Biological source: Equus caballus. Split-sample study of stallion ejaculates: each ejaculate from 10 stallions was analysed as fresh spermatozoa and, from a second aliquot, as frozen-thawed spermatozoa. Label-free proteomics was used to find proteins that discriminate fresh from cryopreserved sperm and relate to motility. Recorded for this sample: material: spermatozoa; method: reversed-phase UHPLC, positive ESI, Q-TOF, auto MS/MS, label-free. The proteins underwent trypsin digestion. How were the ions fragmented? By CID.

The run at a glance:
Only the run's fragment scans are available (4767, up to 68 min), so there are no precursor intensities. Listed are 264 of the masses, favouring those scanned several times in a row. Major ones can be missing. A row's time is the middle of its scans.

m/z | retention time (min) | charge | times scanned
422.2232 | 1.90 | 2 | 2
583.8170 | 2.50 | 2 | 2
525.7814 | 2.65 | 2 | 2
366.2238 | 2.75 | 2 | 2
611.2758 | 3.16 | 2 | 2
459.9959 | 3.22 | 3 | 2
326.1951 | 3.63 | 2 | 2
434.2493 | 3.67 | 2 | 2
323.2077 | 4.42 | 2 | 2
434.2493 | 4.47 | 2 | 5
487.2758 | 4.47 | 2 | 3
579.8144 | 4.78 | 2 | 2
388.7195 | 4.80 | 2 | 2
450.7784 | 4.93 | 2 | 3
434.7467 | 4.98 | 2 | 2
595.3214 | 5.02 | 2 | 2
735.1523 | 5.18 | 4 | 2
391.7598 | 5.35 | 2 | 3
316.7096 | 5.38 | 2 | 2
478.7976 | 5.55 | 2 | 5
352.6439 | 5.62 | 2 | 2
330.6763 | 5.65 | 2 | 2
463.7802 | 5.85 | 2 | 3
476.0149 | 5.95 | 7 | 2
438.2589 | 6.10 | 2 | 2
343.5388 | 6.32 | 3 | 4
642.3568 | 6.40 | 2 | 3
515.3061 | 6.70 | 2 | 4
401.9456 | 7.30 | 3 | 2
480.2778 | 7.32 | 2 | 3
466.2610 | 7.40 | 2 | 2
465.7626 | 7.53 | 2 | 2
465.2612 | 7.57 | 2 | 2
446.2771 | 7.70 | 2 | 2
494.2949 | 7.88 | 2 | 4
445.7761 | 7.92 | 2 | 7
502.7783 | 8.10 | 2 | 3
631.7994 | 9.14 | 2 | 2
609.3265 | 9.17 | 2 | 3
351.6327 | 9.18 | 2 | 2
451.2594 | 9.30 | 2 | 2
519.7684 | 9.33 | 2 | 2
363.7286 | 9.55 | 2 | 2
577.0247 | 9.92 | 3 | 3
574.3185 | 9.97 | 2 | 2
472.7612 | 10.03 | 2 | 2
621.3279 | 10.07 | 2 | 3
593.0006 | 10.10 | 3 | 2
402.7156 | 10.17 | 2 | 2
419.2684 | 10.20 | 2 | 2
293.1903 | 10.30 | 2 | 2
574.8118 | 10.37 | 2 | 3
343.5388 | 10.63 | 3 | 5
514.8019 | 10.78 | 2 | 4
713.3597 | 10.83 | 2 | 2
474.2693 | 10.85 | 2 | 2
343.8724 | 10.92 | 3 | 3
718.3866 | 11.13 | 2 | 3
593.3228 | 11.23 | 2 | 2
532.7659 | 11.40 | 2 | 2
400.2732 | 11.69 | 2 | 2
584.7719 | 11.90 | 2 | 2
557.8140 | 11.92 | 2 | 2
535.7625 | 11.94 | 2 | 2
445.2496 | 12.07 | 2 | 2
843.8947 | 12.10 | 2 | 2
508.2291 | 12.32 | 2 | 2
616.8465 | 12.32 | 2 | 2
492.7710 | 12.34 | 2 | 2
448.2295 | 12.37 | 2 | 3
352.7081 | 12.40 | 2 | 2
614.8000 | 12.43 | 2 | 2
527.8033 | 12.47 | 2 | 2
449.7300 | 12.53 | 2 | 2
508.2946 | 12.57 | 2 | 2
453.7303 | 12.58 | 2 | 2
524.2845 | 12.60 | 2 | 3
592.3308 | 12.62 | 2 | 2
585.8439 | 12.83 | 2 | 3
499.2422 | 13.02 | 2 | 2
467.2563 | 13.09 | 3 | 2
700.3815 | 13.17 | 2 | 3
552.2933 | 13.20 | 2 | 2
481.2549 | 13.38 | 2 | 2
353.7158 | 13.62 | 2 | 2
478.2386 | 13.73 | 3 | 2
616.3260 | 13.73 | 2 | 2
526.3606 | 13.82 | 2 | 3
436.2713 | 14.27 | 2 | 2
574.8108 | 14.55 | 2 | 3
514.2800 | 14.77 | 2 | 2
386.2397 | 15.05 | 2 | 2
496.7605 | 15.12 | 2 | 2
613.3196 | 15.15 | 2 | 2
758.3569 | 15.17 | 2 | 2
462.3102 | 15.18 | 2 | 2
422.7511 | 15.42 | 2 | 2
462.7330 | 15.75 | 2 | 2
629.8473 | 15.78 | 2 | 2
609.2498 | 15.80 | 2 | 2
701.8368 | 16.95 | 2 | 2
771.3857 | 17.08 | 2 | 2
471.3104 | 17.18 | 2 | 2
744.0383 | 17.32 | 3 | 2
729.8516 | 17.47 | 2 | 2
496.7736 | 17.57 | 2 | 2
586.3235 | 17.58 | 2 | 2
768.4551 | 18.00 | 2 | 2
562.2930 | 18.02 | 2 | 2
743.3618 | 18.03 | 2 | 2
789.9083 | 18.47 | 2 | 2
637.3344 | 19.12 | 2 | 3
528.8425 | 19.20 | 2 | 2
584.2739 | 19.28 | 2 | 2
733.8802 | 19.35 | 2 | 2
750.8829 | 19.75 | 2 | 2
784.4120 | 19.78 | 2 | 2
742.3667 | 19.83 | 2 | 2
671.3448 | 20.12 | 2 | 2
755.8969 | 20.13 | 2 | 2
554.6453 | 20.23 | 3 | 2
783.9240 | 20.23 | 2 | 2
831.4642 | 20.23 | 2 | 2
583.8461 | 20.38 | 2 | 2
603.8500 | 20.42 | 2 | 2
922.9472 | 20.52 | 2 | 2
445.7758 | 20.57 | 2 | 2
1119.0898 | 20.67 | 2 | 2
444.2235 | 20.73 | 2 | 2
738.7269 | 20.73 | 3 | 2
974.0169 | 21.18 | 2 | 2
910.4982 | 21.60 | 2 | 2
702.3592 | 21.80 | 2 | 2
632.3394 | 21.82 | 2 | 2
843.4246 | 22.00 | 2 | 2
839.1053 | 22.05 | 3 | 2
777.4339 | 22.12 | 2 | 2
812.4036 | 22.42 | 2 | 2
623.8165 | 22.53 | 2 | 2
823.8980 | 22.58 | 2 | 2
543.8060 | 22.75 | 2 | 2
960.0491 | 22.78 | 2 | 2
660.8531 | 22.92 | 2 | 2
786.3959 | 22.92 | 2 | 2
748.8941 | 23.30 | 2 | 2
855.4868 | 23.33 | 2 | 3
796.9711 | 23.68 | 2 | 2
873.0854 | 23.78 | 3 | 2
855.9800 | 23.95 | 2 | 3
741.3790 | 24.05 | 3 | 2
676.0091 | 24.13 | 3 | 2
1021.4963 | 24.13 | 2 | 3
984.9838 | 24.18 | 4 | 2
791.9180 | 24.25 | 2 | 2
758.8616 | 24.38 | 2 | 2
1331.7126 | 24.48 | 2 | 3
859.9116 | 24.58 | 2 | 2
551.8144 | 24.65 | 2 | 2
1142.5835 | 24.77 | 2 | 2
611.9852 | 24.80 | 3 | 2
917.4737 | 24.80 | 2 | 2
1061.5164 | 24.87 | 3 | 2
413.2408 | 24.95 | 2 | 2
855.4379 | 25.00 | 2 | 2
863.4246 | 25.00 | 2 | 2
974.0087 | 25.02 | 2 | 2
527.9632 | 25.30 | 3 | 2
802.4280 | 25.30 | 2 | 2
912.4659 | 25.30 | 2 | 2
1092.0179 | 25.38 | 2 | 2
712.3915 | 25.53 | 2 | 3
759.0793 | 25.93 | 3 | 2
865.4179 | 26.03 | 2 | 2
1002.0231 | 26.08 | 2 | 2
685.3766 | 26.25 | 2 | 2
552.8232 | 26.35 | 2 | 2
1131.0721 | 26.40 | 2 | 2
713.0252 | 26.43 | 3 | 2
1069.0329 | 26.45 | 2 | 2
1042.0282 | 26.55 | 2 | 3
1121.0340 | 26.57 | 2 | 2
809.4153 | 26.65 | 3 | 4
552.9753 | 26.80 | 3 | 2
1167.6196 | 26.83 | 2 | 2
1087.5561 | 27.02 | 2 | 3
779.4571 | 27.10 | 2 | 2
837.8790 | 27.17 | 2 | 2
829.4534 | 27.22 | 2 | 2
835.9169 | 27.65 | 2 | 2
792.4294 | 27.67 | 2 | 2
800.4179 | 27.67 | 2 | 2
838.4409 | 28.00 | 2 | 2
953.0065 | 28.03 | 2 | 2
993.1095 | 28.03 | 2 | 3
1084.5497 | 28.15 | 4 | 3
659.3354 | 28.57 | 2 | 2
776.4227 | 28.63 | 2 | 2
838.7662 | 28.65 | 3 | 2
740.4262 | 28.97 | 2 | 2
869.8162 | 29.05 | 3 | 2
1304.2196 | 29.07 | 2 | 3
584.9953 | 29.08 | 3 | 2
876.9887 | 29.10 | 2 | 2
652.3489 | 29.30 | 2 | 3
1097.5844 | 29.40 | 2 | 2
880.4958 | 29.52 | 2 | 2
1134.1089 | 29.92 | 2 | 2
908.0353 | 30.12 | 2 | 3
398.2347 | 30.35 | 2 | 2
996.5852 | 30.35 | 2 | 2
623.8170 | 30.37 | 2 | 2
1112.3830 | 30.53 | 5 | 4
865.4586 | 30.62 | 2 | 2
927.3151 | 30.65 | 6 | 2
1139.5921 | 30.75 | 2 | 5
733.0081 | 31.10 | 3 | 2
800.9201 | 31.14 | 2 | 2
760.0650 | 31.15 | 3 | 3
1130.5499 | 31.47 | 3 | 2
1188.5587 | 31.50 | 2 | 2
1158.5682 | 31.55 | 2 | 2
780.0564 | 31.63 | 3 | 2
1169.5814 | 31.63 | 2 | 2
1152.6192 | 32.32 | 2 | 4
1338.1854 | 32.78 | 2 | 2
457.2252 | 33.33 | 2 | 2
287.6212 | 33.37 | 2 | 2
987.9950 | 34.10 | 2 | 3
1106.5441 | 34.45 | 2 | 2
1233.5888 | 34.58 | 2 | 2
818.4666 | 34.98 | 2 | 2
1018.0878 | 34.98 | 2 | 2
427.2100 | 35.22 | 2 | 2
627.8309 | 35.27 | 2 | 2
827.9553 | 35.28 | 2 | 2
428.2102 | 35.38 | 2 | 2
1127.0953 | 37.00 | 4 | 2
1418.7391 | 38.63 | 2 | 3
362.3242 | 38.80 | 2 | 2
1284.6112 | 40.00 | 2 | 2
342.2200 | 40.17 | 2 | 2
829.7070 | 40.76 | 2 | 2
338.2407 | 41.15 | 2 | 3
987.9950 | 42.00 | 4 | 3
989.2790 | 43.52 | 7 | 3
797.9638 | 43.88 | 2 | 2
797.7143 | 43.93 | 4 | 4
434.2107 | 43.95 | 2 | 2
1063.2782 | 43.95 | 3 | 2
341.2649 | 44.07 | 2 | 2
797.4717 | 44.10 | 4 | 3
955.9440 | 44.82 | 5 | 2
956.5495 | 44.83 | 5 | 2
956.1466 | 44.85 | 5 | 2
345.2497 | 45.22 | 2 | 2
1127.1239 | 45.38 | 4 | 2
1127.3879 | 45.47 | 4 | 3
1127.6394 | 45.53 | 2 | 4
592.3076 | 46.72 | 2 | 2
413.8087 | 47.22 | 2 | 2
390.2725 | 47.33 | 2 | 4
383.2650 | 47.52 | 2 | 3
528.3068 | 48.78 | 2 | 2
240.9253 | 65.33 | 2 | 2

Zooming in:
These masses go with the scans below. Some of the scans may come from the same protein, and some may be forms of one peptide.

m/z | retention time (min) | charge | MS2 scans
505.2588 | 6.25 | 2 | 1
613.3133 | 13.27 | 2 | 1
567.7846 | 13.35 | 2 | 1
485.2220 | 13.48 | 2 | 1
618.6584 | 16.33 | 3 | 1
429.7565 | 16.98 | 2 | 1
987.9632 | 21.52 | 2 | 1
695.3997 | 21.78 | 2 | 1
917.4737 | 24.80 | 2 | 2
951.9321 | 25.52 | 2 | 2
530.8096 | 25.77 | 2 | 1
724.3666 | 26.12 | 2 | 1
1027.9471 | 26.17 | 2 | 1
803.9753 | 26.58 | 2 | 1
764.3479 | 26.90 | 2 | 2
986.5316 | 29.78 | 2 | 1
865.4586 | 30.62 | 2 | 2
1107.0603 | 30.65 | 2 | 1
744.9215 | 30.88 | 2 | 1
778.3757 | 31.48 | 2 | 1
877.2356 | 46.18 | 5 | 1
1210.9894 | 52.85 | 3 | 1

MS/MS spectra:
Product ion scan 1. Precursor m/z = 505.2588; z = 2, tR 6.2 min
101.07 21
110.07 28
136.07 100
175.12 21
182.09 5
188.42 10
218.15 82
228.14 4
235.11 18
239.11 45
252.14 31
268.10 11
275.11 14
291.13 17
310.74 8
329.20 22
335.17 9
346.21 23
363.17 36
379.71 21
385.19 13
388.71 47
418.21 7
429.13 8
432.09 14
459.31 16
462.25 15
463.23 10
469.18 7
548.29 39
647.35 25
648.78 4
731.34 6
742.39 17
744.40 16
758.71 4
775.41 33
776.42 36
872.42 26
Identified fragments: y2 = 218.15, y3 = 346.21, y5 = 548.29, y6 = 647.35, y7 = 775.41, b2 = 235.11, b3 = 363.17, a3 = 335.17, imm Q = 101.07, imm Y = 136.07
Rank 1: YAQVMAQAK [confident, 98%]
From: Phosphoglycerate kinase 2 (PGK2, Q8MIF7)

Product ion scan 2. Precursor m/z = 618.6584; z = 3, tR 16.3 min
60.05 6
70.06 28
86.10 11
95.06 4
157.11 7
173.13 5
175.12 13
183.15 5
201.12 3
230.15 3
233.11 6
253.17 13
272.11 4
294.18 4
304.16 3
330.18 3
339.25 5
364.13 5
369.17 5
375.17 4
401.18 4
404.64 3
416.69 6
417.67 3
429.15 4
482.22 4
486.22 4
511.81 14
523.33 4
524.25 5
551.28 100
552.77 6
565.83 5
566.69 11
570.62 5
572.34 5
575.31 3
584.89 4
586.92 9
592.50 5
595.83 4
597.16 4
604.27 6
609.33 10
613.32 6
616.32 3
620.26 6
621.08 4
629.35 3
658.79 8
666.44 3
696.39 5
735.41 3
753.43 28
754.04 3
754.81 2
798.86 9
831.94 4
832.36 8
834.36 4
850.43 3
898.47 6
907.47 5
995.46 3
Identified fragments: y1 = 175.12, y2 = 304.16, y7 = 832.36, y7(2+) = 416.69, y9(2+) = 551.28, b7 = 753.43, b9(2+) = 511.81, y3-17 = 401.18, y8-17(2+) = 486.22, b7-18 = 735.41, a3 = 339.25, int(TV) = 201.12, imm P = 70.06, imm L/I = 86.10
Rank 1: RPLTVADIRPGMENER [probable, 90%]
From: Cilia and flagella associated protein 77 (CFAP77, A0A5F5PX75)

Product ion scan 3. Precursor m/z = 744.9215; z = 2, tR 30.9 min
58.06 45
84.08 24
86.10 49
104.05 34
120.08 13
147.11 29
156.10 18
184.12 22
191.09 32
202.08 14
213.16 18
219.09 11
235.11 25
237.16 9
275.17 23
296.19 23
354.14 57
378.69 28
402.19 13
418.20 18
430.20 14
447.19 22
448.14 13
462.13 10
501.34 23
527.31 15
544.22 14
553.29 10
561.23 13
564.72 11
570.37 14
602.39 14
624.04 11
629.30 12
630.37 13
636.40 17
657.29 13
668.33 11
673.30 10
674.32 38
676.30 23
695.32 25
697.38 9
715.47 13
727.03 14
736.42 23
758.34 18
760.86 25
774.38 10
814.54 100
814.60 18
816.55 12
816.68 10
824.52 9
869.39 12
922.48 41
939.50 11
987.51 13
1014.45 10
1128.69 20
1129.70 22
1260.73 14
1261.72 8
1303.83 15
Identified fragments: y1 = 147.11, y2 = 275.17, y4 = 501.34, y5 = 602.39, y6 = 715.47, y7 = 814.54, y10 = 1128.69, y11(2+) = 630.37, b4 = 447.19, b5 = 561.23, b6 = 674.32, b9 = 987.51, b6-17 = 657.29, imm K-17 = 84.08, imm L/I = 86.10, imm M = 104.05
Rank 1: LDMSNIVLTLIQK with an M+1 precursor [probable, 90%]
From: A-kinase anchoring protein 4 (AKAP4, F6Y5Z4)

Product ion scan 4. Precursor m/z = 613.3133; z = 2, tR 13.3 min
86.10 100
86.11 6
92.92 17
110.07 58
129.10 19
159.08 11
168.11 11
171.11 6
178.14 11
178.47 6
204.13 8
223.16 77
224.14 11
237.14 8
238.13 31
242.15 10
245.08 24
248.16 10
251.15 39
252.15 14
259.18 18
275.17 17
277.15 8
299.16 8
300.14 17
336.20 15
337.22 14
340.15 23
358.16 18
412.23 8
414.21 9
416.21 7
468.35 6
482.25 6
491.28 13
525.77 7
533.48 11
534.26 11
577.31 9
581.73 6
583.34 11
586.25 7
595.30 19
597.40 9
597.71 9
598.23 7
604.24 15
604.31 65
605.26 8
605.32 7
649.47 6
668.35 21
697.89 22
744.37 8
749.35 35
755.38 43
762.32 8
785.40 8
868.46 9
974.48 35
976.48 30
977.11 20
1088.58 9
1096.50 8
Identified fragments: y2 = 204.13, y3 = 275.17, y4 = 412.23, y7 = 668.35, y8 = 755.38, y9 = 868.46, y10(2+) = 491.28, b2 = 245.08, b3 = 358.16, y1-18 = 129.10, b3-18 = 340.15, parent-18(2+) = 604.31, imm L/I = 86.10, imm H = 110.07
Rank 1: EDLLSNAAHAGK [confident, 99%]
From: 4-aminobutyrate aminotransferase, mitochondrial (ABAT, A0A5F5PIM6)

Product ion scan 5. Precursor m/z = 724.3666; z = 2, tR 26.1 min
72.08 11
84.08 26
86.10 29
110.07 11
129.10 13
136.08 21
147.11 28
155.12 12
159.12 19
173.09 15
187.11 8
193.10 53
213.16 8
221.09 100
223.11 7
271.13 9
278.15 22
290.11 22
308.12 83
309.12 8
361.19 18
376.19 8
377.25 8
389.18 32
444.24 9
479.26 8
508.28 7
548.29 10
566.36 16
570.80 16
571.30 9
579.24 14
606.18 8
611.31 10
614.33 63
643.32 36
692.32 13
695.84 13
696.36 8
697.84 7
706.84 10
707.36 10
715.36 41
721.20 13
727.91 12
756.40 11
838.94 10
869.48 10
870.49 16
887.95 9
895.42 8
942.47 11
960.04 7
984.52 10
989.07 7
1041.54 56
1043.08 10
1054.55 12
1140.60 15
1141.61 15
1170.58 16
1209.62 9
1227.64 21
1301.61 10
Identified fragments: y1 = 147.11, y2 = 278.15, y5 = 643.32, y6 = 756.40, y7 = 869.48, y8 = 984.52, y9 = 1041.54, y10 = 1140.60, y10(2+) = 570.80, y11 = 1227.64, y11(2+) = 614.33, b2 = 221.09, b3 = 308.12, b6 = 579.24, b7 = 692.32, b9 = 942.47, b11 = 1170.58, b12 = 1301.61, y11-18 = 1209.62, b3-18 = 290.11, b4-18 = 389.18, a2 = 193.10, parent-18(2+) = 715.36, int(SV) = 187.11, imm V = 72.08, imm K-17 = 84.08, imm L/I = 86.10, imm H = 110.07, imm Y = 136.08, y10 iso1 = 1141.61
Rank 1: GYSVGDLLHEVMK [confident, 99%]
From: A-kinase anchoring protein 4 (AKAP4, F6Y5Z4)

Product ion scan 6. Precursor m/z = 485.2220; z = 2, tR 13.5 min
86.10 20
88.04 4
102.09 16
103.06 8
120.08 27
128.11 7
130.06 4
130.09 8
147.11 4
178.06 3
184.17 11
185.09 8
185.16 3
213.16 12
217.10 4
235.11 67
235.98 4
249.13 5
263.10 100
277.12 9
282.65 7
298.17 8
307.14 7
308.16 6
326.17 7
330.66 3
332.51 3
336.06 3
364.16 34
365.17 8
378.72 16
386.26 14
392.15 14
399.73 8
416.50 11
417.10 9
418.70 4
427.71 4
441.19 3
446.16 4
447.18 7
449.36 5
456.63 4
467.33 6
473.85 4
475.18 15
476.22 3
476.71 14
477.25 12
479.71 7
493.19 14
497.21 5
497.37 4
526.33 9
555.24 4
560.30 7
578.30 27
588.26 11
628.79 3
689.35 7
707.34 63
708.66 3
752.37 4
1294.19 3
Identified fragments: y1 = 147.11, y2 = 307.14, y3 = 364.16, y4 = 477.25, y5 = 578.30, y6 = 707.34, y7(2+) = 427.71, b2 = 263.10, b3 = 392.15, b4 = 493.19, y1-17 = 130.09, y7-18(2+) = 418.70, b4-18 = 475.18, b5-18 = 588.26, a1 = 88.04, a2 = 235.11, parent-18(2+) = 476.22, parent-17(2+) = 476.71, int(FE-28) = 249.13, int(FE) = 277.12, imm L/I = 86.10, imm F = 120.08
Rank 1: DFETLGC[Carbamidomethyl]K [confident, 99%]
From: L-amino-acid oxidase (IL4I1, A0A5F5PJ15)

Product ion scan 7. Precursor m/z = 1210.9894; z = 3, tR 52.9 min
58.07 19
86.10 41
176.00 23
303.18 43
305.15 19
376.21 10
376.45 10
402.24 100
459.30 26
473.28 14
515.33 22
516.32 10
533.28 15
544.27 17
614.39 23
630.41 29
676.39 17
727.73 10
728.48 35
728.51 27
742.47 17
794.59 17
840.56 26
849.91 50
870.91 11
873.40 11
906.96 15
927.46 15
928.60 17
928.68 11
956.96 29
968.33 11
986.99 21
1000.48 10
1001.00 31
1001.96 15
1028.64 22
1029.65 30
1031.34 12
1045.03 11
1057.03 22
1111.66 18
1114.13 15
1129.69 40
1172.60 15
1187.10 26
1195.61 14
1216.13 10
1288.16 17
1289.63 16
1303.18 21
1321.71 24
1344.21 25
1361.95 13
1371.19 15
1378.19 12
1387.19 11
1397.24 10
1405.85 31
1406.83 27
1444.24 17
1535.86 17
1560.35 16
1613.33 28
Identified fragments: y2 = 303.18, y3 = 402.24, y4 = 515.33, y5 = 614.39, y7 = 840.56, y9 = 1028.64, y10 = 1129.69, y12 = 1405.85, y26(2+) = 1535.86, b16(2+) = 1000.48, b17(2+) = 1057.03, y10-18 = 1111.66, b23-18(2+) = 1387.19, b24-17(2+) = 1444.24, imm L/I = 86.10
Rank 1: FINWPWSDFFRTFIAAILYLTTSIIVLVQR [probable, 90%]
From: Proteolipid protein 2 (A0A9L0SJA1)

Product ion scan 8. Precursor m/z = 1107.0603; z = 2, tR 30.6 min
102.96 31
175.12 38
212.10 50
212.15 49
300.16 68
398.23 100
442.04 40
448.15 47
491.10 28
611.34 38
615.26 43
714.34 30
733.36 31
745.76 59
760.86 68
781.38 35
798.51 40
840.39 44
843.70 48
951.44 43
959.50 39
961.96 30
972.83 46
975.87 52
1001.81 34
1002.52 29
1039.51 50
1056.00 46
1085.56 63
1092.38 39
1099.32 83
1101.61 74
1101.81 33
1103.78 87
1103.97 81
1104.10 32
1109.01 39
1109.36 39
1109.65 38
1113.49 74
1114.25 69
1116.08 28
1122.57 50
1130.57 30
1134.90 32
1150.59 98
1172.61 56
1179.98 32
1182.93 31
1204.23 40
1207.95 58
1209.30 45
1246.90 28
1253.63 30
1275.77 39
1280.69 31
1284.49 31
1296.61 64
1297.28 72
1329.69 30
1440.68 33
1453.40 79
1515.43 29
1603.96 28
Identified fragments: -
Rank 1: unknown

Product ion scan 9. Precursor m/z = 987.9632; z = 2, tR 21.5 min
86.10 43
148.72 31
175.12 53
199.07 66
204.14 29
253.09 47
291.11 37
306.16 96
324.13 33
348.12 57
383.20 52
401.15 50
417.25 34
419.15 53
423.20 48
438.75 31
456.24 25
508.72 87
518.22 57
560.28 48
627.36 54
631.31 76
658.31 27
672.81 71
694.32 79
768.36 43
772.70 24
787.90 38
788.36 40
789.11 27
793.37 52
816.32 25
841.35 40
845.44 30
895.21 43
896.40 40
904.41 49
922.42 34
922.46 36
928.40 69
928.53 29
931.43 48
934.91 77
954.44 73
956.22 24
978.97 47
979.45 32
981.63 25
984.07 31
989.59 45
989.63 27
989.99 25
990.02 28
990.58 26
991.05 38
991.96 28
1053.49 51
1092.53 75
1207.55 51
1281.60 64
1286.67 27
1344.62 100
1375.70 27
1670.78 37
Identified fragments: y1 = 175.12, y2 = 306.16, y6 = 694.32, y7 = 793.37, y8 = 922.42, y10 = 1092.53, y11 = 1207.55, y12 = 1344.62, y12(2+) = 672.81, y17(2+) = 931.43, b6 = 631.31, b7 = 768.36, b9 = 954.44, b10 = 1053.49, b12 = 1281.60, y8-18 = 904.41, b4-18 = 383.20, parent-18(2+) = 978.97, parent-17(2+) = 979.45, int(HD) = 253.09, int(SEM) = 348.12, int(ASEM) = 419.15, int(VHDA) = 423.20, imm L/I = 86.10
Rank 1: IASEMVHDAVEVTSAEMR [confident, 99%]
From: A-kinase anchoring protein 4 (AKAP4, F6Y5Z4)

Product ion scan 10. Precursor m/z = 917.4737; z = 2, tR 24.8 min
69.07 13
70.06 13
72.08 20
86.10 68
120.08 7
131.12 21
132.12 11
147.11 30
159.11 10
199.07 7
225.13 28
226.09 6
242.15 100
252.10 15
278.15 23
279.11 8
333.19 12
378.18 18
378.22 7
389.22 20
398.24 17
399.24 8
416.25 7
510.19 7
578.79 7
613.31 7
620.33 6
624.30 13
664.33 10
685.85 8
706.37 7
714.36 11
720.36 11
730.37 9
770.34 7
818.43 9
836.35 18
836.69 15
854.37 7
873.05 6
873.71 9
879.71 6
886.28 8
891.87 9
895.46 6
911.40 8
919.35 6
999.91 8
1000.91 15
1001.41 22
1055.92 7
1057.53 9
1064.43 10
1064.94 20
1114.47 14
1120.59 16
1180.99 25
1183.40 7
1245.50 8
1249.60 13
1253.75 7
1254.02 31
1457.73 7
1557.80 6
Identified fragments: y1 = 147.11, y2 = 278.15, y6 = 664.33, y10 = 1120.59, b6 = 714.36, b9 = 1057.53, b12(2+) = 685.85, b13 = 1457.73, b13-18(2+) = 720.36, imm P = 70.06, imm V = 72.08, imm L/I = 86.10
Rank 1: TIRPMDIETIEASVMK [probable, 90%]
From: Pyruvate dehydrogenase E1 component subunit beta (PDHB, A0A9L0THY9)

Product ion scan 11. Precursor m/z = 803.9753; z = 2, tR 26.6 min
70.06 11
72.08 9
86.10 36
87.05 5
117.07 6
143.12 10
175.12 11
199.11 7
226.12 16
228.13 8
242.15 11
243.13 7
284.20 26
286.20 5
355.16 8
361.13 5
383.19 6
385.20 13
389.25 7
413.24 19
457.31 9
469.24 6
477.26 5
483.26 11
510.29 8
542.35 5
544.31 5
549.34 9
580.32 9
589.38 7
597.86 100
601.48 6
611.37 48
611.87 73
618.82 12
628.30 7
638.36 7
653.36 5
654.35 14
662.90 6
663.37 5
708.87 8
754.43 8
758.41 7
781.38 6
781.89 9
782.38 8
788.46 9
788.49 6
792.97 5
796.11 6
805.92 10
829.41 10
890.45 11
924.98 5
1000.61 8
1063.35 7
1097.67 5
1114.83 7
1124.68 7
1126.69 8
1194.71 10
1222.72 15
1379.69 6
Identified fragments: y1 = 175.12, y3 = 389.25, y7 = 788.46, y9 = 1000.61, y10 = 1097.67, y10(2+) = 549.34, y11 = 1194.71, y11(2+) = 597.86, b3 = 284.20, b4 = 413.24, b5 = 510.29, a2 = 143.12, imm P = 70.06, imm V = 72.08, imm L/I = 86.10
Rank 1: GLIEPPVLGQTILTR [confident, 99%]
From: Galactosidase beta 1 like (GLB1L, A0A9L0TRA2)

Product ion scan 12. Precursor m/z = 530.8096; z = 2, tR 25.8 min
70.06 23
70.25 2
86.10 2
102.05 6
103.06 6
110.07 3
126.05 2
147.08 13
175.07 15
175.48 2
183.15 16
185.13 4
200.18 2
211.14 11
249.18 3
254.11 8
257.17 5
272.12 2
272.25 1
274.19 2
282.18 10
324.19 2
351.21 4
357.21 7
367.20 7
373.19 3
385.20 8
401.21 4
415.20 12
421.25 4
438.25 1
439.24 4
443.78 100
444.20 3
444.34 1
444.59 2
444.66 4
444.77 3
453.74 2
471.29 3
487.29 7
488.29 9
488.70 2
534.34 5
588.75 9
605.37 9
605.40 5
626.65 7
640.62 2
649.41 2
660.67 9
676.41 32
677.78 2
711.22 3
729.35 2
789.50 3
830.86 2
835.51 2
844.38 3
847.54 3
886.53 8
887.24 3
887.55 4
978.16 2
Identified fragments: y3 = 421.25, y4 = 534.34, y5 = 605.37, y6 = 676.41, y7 = 789.50, y8 = 886.53, y8(2+) = 443.78, y9(2+) = 487.29, b2 = 175.07, b3 = 272.12, b4 = 385.20, y2-17 = 257.17, b3-18 = 254.11, b4-18 = 367.20, a2 = 147.08, a4 = 357.21, int(PL-28) = 183.15, int(PL) = 211.14, imm P = 70.06, imm L/I = 86.10
Rank 1: SSPLAALFVR [confident, 99%]
From: Hyaluronidase (SPAM1, F7B5T3)

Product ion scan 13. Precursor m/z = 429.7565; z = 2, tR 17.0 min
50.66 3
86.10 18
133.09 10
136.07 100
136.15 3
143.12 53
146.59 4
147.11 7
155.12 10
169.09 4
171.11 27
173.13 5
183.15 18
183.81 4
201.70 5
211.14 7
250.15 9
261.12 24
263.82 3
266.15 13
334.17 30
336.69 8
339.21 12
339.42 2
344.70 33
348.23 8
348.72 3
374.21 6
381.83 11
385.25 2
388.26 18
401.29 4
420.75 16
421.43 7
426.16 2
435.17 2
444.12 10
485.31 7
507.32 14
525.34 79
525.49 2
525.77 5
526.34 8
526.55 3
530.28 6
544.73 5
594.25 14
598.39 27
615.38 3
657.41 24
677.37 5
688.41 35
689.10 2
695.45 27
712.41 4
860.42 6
Identified fragments: y1 = 147.11, y3 = 388.26, y4 = 485.31, y5 = 598.39, y6 = 695.45, y6(2+) = 348.23, b2 = 261.12, b3 = 374.21, b6 = 712.41, parent-18(2+) = 420.75, int(PLQ) = 339.21, imm L/I = 86.10, imm Y = 136.07
Rank 1: YPLPLQK [likely, 70%]; alternatively something else [unlikely, 30%]
From: Cilia- and flagella-associated protein 57 (CFAP57, F6TVM2), if the peptide is right

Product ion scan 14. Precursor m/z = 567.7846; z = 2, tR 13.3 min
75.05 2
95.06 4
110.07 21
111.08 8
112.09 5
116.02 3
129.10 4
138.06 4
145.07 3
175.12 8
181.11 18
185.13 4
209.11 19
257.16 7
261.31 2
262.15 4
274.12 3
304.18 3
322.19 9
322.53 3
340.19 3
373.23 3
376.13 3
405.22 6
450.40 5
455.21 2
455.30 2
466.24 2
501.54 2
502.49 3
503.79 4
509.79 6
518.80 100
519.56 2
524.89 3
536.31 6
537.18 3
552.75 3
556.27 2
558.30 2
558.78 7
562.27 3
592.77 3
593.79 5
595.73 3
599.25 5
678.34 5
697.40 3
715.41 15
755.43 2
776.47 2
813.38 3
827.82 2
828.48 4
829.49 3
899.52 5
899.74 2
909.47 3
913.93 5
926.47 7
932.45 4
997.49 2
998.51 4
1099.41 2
Identified fragments: y1 = 175.12, y2 = 262.15, y5 = 599.25, y7 = 813.38, y8 = 926.47, y9 = 997.49, b2 = 209.11, b3 = 322.19, b5 = 536.31, b6(2+) = 304.18, y7-98 = 715.41, y8-98 = 828.48, y8-17(2+) = 455.21, y9-98 = 899.52, b4-18 = 405.22, a2 = 181.11, parent-98(2+) = 518.80, parent-18(2+) = 558.78, imm H = 110.07, imm R-17 = 112.09
Rank 1: HAITIAVS[Phospho]SR [likely, 80%]; alternatively HAITIAVSS[Phospho]R [unlikely, 5%]; alternatively something else [unlikely, 15%]
The peaks do not settle the modification site.
From: 5'-nucleotidase, cytosolic IB (NT5C1B, F7AJ59)

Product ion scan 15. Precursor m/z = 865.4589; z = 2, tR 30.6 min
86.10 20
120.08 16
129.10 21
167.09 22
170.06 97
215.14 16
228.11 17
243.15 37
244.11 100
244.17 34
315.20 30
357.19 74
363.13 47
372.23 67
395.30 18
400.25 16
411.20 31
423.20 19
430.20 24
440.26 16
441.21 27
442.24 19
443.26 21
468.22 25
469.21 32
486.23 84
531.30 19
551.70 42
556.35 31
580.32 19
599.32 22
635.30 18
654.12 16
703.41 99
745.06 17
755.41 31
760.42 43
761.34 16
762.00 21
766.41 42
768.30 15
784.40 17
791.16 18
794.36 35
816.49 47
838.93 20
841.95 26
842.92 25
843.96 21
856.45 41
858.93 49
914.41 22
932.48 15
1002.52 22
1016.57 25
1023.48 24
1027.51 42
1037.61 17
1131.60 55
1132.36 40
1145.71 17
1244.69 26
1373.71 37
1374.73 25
Identified fragments: y2 = 244.17, y3 = 315.20, y4 = 372.23, y5 = 443.26, y6 = 556.35, y7 = 703.41, y8 = 816.49, y10 = 1016.57, y11 = 1131.60, y12 = 1244.69, y13 = 1373.71, b2 = 244.11, b3 = 357.19, b4 = 486.23, b5 = 599.32, b8 = 914.41, b9 = 1027.51, y1-18 = 129.10, b4-18 = 468.22, parent-18(2+) = 856.45, imm L/I = 86.10, imm F = 120.08
Rank 1: WGLEIDEALFLAGAPK [confident, 99%]
From: 5'-nucleotidase, cytosolic IB (NT5C1B, F7AJ59)

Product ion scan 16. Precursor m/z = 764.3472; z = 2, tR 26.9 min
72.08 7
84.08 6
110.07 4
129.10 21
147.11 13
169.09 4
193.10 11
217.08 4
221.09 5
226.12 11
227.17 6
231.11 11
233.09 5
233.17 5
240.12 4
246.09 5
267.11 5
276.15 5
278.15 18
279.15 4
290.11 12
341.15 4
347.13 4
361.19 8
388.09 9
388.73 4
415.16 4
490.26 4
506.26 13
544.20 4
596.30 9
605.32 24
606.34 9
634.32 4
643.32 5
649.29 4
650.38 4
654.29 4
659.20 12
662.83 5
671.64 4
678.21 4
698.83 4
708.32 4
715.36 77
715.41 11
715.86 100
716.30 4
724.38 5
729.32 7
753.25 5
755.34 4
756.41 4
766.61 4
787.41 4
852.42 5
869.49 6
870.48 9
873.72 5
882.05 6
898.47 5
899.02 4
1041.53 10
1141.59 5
Compared with scan 5, this peptide measures about 79.96 Da heavier. The peaks in common include that scan's b2, y1, y2, y5, y6, y7 and y9. Moved by the same mass, divided by the ion's charge: that scan's b3 to 388.09, b6 to 659.20, y11(2+) to 654.29.
Identified fragments: y1 = 147.11, y2 = 278.15, y4 = 506.26, y5 = 643.32, y6 = 756.41, y7 = 869.49, y9 = 1041.53, y11(2+) = 654.29, b2 = 221.09, b3 = 388.09, b6 = 659.20, y1-18 = 129.10, y11-98(2+) = 605.32, b3-98 = 290.11, b8-98 = 787.41, a2 = 193.10, parent-98(2+) = 715.36, parent-18(2+) = 755.34, int(LL) = 227.17, int(HE) = 267.11, imm V = 72.08, imm K-17 = 84.08, imm H = 110.07, parent-98(2+) iso1 = 715.86
Rank 1: GYS[Phospho]VGDLLHEVMK [confident, 99%]
From: A-kinase anchoring protein 4 (AKAP4, F6Y5Z4)

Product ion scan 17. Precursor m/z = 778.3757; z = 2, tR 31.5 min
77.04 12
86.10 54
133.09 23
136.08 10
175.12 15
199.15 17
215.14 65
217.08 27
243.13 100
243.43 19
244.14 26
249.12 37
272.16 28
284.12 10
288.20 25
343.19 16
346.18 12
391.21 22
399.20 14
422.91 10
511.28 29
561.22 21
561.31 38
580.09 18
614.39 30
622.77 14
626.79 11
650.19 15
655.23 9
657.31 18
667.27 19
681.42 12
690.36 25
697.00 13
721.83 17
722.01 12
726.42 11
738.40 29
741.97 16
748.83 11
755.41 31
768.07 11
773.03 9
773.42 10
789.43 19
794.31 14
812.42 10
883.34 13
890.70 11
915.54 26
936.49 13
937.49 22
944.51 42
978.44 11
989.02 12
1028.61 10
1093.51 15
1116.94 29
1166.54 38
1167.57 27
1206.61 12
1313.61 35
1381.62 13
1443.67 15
Identified fragments: y1 = 175.12, y2 = 288.20, y4 = 561.31, y5 = 690.36, y6 = 789.43, y7 = 936.49, y9 = 1166.54, y10 = 1313.61, y10(2+) = 657.31, y11(2+) = 721.83, b2 = 243.13, b11 = 1381.62, a2 = 215.14, imm L/I = 86.10
Rank 1: IEFDDFVEC[Carbamidomethyl]LLR [confident, 99%]
From: NADH dehydrogenase [ubiquinone] iron-sulfur protein 5 (A0A9L0T777)

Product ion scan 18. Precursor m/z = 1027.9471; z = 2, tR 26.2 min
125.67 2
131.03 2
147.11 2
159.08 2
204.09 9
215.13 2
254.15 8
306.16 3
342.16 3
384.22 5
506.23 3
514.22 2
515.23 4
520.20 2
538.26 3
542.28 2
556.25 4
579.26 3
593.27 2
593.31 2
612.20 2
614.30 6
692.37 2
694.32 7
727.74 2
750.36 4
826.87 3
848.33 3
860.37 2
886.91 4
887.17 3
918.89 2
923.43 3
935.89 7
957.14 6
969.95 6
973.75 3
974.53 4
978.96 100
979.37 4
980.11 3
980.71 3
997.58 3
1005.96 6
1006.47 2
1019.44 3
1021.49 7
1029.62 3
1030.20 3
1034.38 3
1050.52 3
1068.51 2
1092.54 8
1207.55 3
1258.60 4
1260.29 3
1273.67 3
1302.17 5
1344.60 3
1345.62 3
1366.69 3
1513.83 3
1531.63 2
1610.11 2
Compared with scan 9, the neutral mass is about 79.97 Da heavier. The peaks in common include that scan's y2, y6, y10, y11 and y12. Shifted by that mass: that scan's b7 to 848.33.
Identified fragments: y2 = 306.16, y4 = 506.23, y5 = 593.27, y6 = 694.32, y9 = 1021.49, y10 = 1092.54, y11 = 1207.55, y12 = 1344.60, y16(2+) = 935.89, b5 = 612.20, b7 = 848.33, b9 = 1034.38, y10-17(2+) = 538.26, y16-98(2+) = 886.91, b3-98 = 254.15, b5-98 = 514.22, b7-98 = 750.36, b14-18 = 1531.63, parent-98(2+) = 978.96, parent-17(2+) = 1019.44, int(SA) = 159.08, y12 iso1 = 1345.62
Rank 1: IAS[Phospho]EMVHDAVEVTSAEMR [probable, 95%]
From: A-kinase anchoring protein 4 (AKAP4, F6Y5Z4)

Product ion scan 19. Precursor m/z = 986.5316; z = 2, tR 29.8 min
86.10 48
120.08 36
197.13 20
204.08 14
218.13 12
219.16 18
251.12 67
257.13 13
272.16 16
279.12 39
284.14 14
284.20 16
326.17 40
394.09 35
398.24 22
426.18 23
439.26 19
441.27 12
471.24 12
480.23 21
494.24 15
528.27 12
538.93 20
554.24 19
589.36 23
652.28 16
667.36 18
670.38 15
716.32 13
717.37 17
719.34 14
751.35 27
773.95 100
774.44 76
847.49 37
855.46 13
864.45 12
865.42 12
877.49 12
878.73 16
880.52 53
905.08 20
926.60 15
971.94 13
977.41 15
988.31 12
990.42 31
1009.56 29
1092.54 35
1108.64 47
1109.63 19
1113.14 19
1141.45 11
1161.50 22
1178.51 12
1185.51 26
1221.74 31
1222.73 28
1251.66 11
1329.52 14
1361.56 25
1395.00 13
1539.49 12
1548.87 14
Identified fragments: y7 = 670.38, y9 = 880.52, y10 = 1009.56, y11 = 1108.64, y12 = 1221.74, y15(2+) = 773.95, y16(2+) = 847.49, b2 = 279.12, b3 = 426.18, b5 = 652.28, b6 = 751.35, b7 = 864.45, b9 = 1092.54, y3-17 = 272.16, a2 = 251.12, int(PV) = 197.13, int(PEV) = 326.17, int(PEVIVE) = 667.36, imm L/I = 86.10, imm F = 120.08
Rank 1: FMFPEVIVEPIPVGQAAK [probable, 90%]
From: Nucleoside diphosphate kinase homolog 5 (NME5, F7C752)

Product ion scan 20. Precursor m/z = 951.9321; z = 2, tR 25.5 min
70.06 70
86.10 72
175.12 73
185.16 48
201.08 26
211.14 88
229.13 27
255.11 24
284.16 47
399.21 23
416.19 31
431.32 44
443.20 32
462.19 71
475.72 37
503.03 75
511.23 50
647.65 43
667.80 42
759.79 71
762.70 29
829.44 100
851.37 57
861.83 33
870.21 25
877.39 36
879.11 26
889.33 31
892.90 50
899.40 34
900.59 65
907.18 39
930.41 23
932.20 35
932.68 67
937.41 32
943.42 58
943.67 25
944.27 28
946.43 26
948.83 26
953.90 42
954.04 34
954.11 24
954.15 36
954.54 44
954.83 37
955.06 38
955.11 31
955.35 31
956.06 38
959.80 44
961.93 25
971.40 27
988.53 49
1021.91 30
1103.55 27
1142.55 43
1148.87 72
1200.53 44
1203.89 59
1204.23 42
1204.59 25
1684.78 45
Identified fragments: -
Rank 1: unassigned

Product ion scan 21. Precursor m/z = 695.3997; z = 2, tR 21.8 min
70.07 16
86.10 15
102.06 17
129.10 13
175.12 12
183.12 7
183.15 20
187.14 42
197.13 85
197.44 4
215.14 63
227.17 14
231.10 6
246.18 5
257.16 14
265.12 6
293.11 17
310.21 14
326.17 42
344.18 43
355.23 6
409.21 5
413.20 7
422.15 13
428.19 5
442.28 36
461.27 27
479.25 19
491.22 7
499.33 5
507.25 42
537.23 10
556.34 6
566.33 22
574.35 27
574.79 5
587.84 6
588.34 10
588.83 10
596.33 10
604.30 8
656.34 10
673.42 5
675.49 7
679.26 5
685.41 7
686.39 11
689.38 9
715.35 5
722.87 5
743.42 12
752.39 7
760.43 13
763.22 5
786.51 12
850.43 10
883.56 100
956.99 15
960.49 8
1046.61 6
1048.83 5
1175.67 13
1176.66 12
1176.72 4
Identified fragments: y2 = 246.18, y4 = 461.27, y5 = 574.35, y6 = 673.42, y7 = 786.51, y8 = 883.56, y8(2+) = 442.28, y9 = 1046.61, y10 = 1175.67, y10(2+) = 588.34, b2 = 215.14, b3 = 344.18, b4 = 507.25, b5 = 604.30, y1-18 = 129.10, y5-18 = 556.34, b2-18 = 197.13, b3-18 = 326.17, a2 = 187.14, a4 = 479.25, parent-18(2+) = 686.39, int(PLV) = 310.21, imm P = 70.07, imm L/I = 86.10, imm E = 102.06
Rank 1: LTEYPLVINTVK [confident, 99%]
From: Dpy-19 like 2 (DPY19L2, A0A3Q2GVU4)

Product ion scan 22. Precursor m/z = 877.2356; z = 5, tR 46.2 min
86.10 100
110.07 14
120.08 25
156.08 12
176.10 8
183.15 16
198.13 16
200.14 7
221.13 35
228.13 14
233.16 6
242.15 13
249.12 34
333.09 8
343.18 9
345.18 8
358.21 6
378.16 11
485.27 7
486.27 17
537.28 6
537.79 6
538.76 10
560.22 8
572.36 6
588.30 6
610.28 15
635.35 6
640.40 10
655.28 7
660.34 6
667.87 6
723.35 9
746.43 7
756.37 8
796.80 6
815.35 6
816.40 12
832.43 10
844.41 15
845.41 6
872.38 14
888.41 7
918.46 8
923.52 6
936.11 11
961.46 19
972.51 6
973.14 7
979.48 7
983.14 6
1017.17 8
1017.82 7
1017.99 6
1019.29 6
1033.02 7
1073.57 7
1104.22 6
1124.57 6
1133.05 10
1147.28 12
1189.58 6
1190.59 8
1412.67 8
Identified fragments: y14(2+) = 844.41, y16(2+) = 961.46, y17(2+) = 1017.99, y19(2+) = 1133.05, y20(2+) = 1189.58, y26(3+) = 1017.17, b2 = 249.12, b3 = 378.16, b5 = 588.30, b7 = 832.43, b9 = 1073.57, b36(3+) = 1412.67, a2 = 221.13, int(IN-28) = 200.14, int(IN) = 228.13, int(LQ) = 242.15, int(PFLQ) = 486.27, imm L/I = 86.10, imm H = 110.07, imm F = 120.08
Rank 1: TFEPLPFLQFINLGC[Carbamidomethyl]NLLTELSFGTFQAWHGMQFLHK [probable, 90%]
From: LRRC37A/B like protein 1 C-terminal domain-containing protein (LOC100063851, A0A9L0T5T2)

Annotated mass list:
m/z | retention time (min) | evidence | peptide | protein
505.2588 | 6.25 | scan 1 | YAQVMAQAK | PGK2
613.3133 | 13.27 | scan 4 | EDLLSNAAHAGK | ABAT
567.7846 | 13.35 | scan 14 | HAITIAVS[Phospho]SR (site uncertain) | NT5C1B
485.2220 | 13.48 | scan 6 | DFETLGC[Carbamidomethyl]K | IL4I1
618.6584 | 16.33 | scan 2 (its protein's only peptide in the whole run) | RPLTVADIRPGMENER | CFAP77 (rests on one peptide)
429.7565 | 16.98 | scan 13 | YPLPLQK (uncertain) | CFAP57, if the peptide is right
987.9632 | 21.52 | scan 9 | IASEMVHDAVEVTSAEMR | AKAP4
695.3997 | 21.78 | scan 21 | LTEYPLVINTVK | DPY19L2
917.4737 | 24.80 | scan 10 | TIRPMDIETIEASVMK | PDHB
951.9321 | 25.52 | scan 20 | not assigned | -
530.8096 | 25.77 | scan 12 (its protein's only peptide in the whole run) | SSPLAALFVR | SPAM1 (rests on one peptide)
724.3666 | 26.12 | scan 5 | GYSVGDLLHEVMK | AKAP4
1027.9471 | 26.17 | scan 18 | IAS[Phospho]EMVHDAVEVTSAEMR | AKAP4
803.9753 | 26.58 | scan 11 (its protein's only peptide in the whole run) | GLIEPPVLGQTILTR | GLB1L (rests on one peptide)
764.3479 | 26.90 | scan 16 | GYS[Phospho]VGDLLHEVMK | AKAP4
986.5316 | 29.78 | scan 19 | FMFPEVIVEPIPVGQAAK | NME5
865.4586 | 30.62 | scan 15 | WGLEIDEALFLAGAPK | NT5C1B
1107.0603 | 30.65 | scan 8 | not assigned | -
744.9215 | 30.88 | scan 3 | LDMSNIVLTLIQK with an M+1 precursor | AKAP4
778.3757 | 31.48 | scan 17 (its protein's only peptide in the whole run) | IEFDDFVEC[Carbamidomethyl]LLR | NADH dehydrogenase [ubiquinone] iron-sulfur protein 5 (A0A9L0T777) (rests on one peptide)
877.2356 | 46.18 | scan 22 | TFEPLPFLQFINLGC[Carbamidomethyl]NLLTELSFGTFQAWHGMQFLHK | LRRC37A/B like protein 1 C-terminal domain-containing protein (A0A9L0T5T2)
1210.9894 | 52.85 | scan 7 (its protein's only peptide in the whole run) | FINWPWSDFFRTFIAAILYLTTSIIVLVQR | Proteolipid protein 2 (A0A9L0SJA1) (rests on one peptide)

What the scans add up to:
- Scans 3, 5, 9, 16 and 18: 3 peptides of A-kinase anchoring protein 4 (AKAP4, F6Y5Z4). These scans cover residues 262-279, 616-628 and 809-821 of its 848 residues.
- Scans 14 and 15: 2 peptides of 5'-nucleotidase, cytosolic IB (NT5C1B, F7AJ59). These scans cover residues 301-310 and 550-565 of its 608 residues.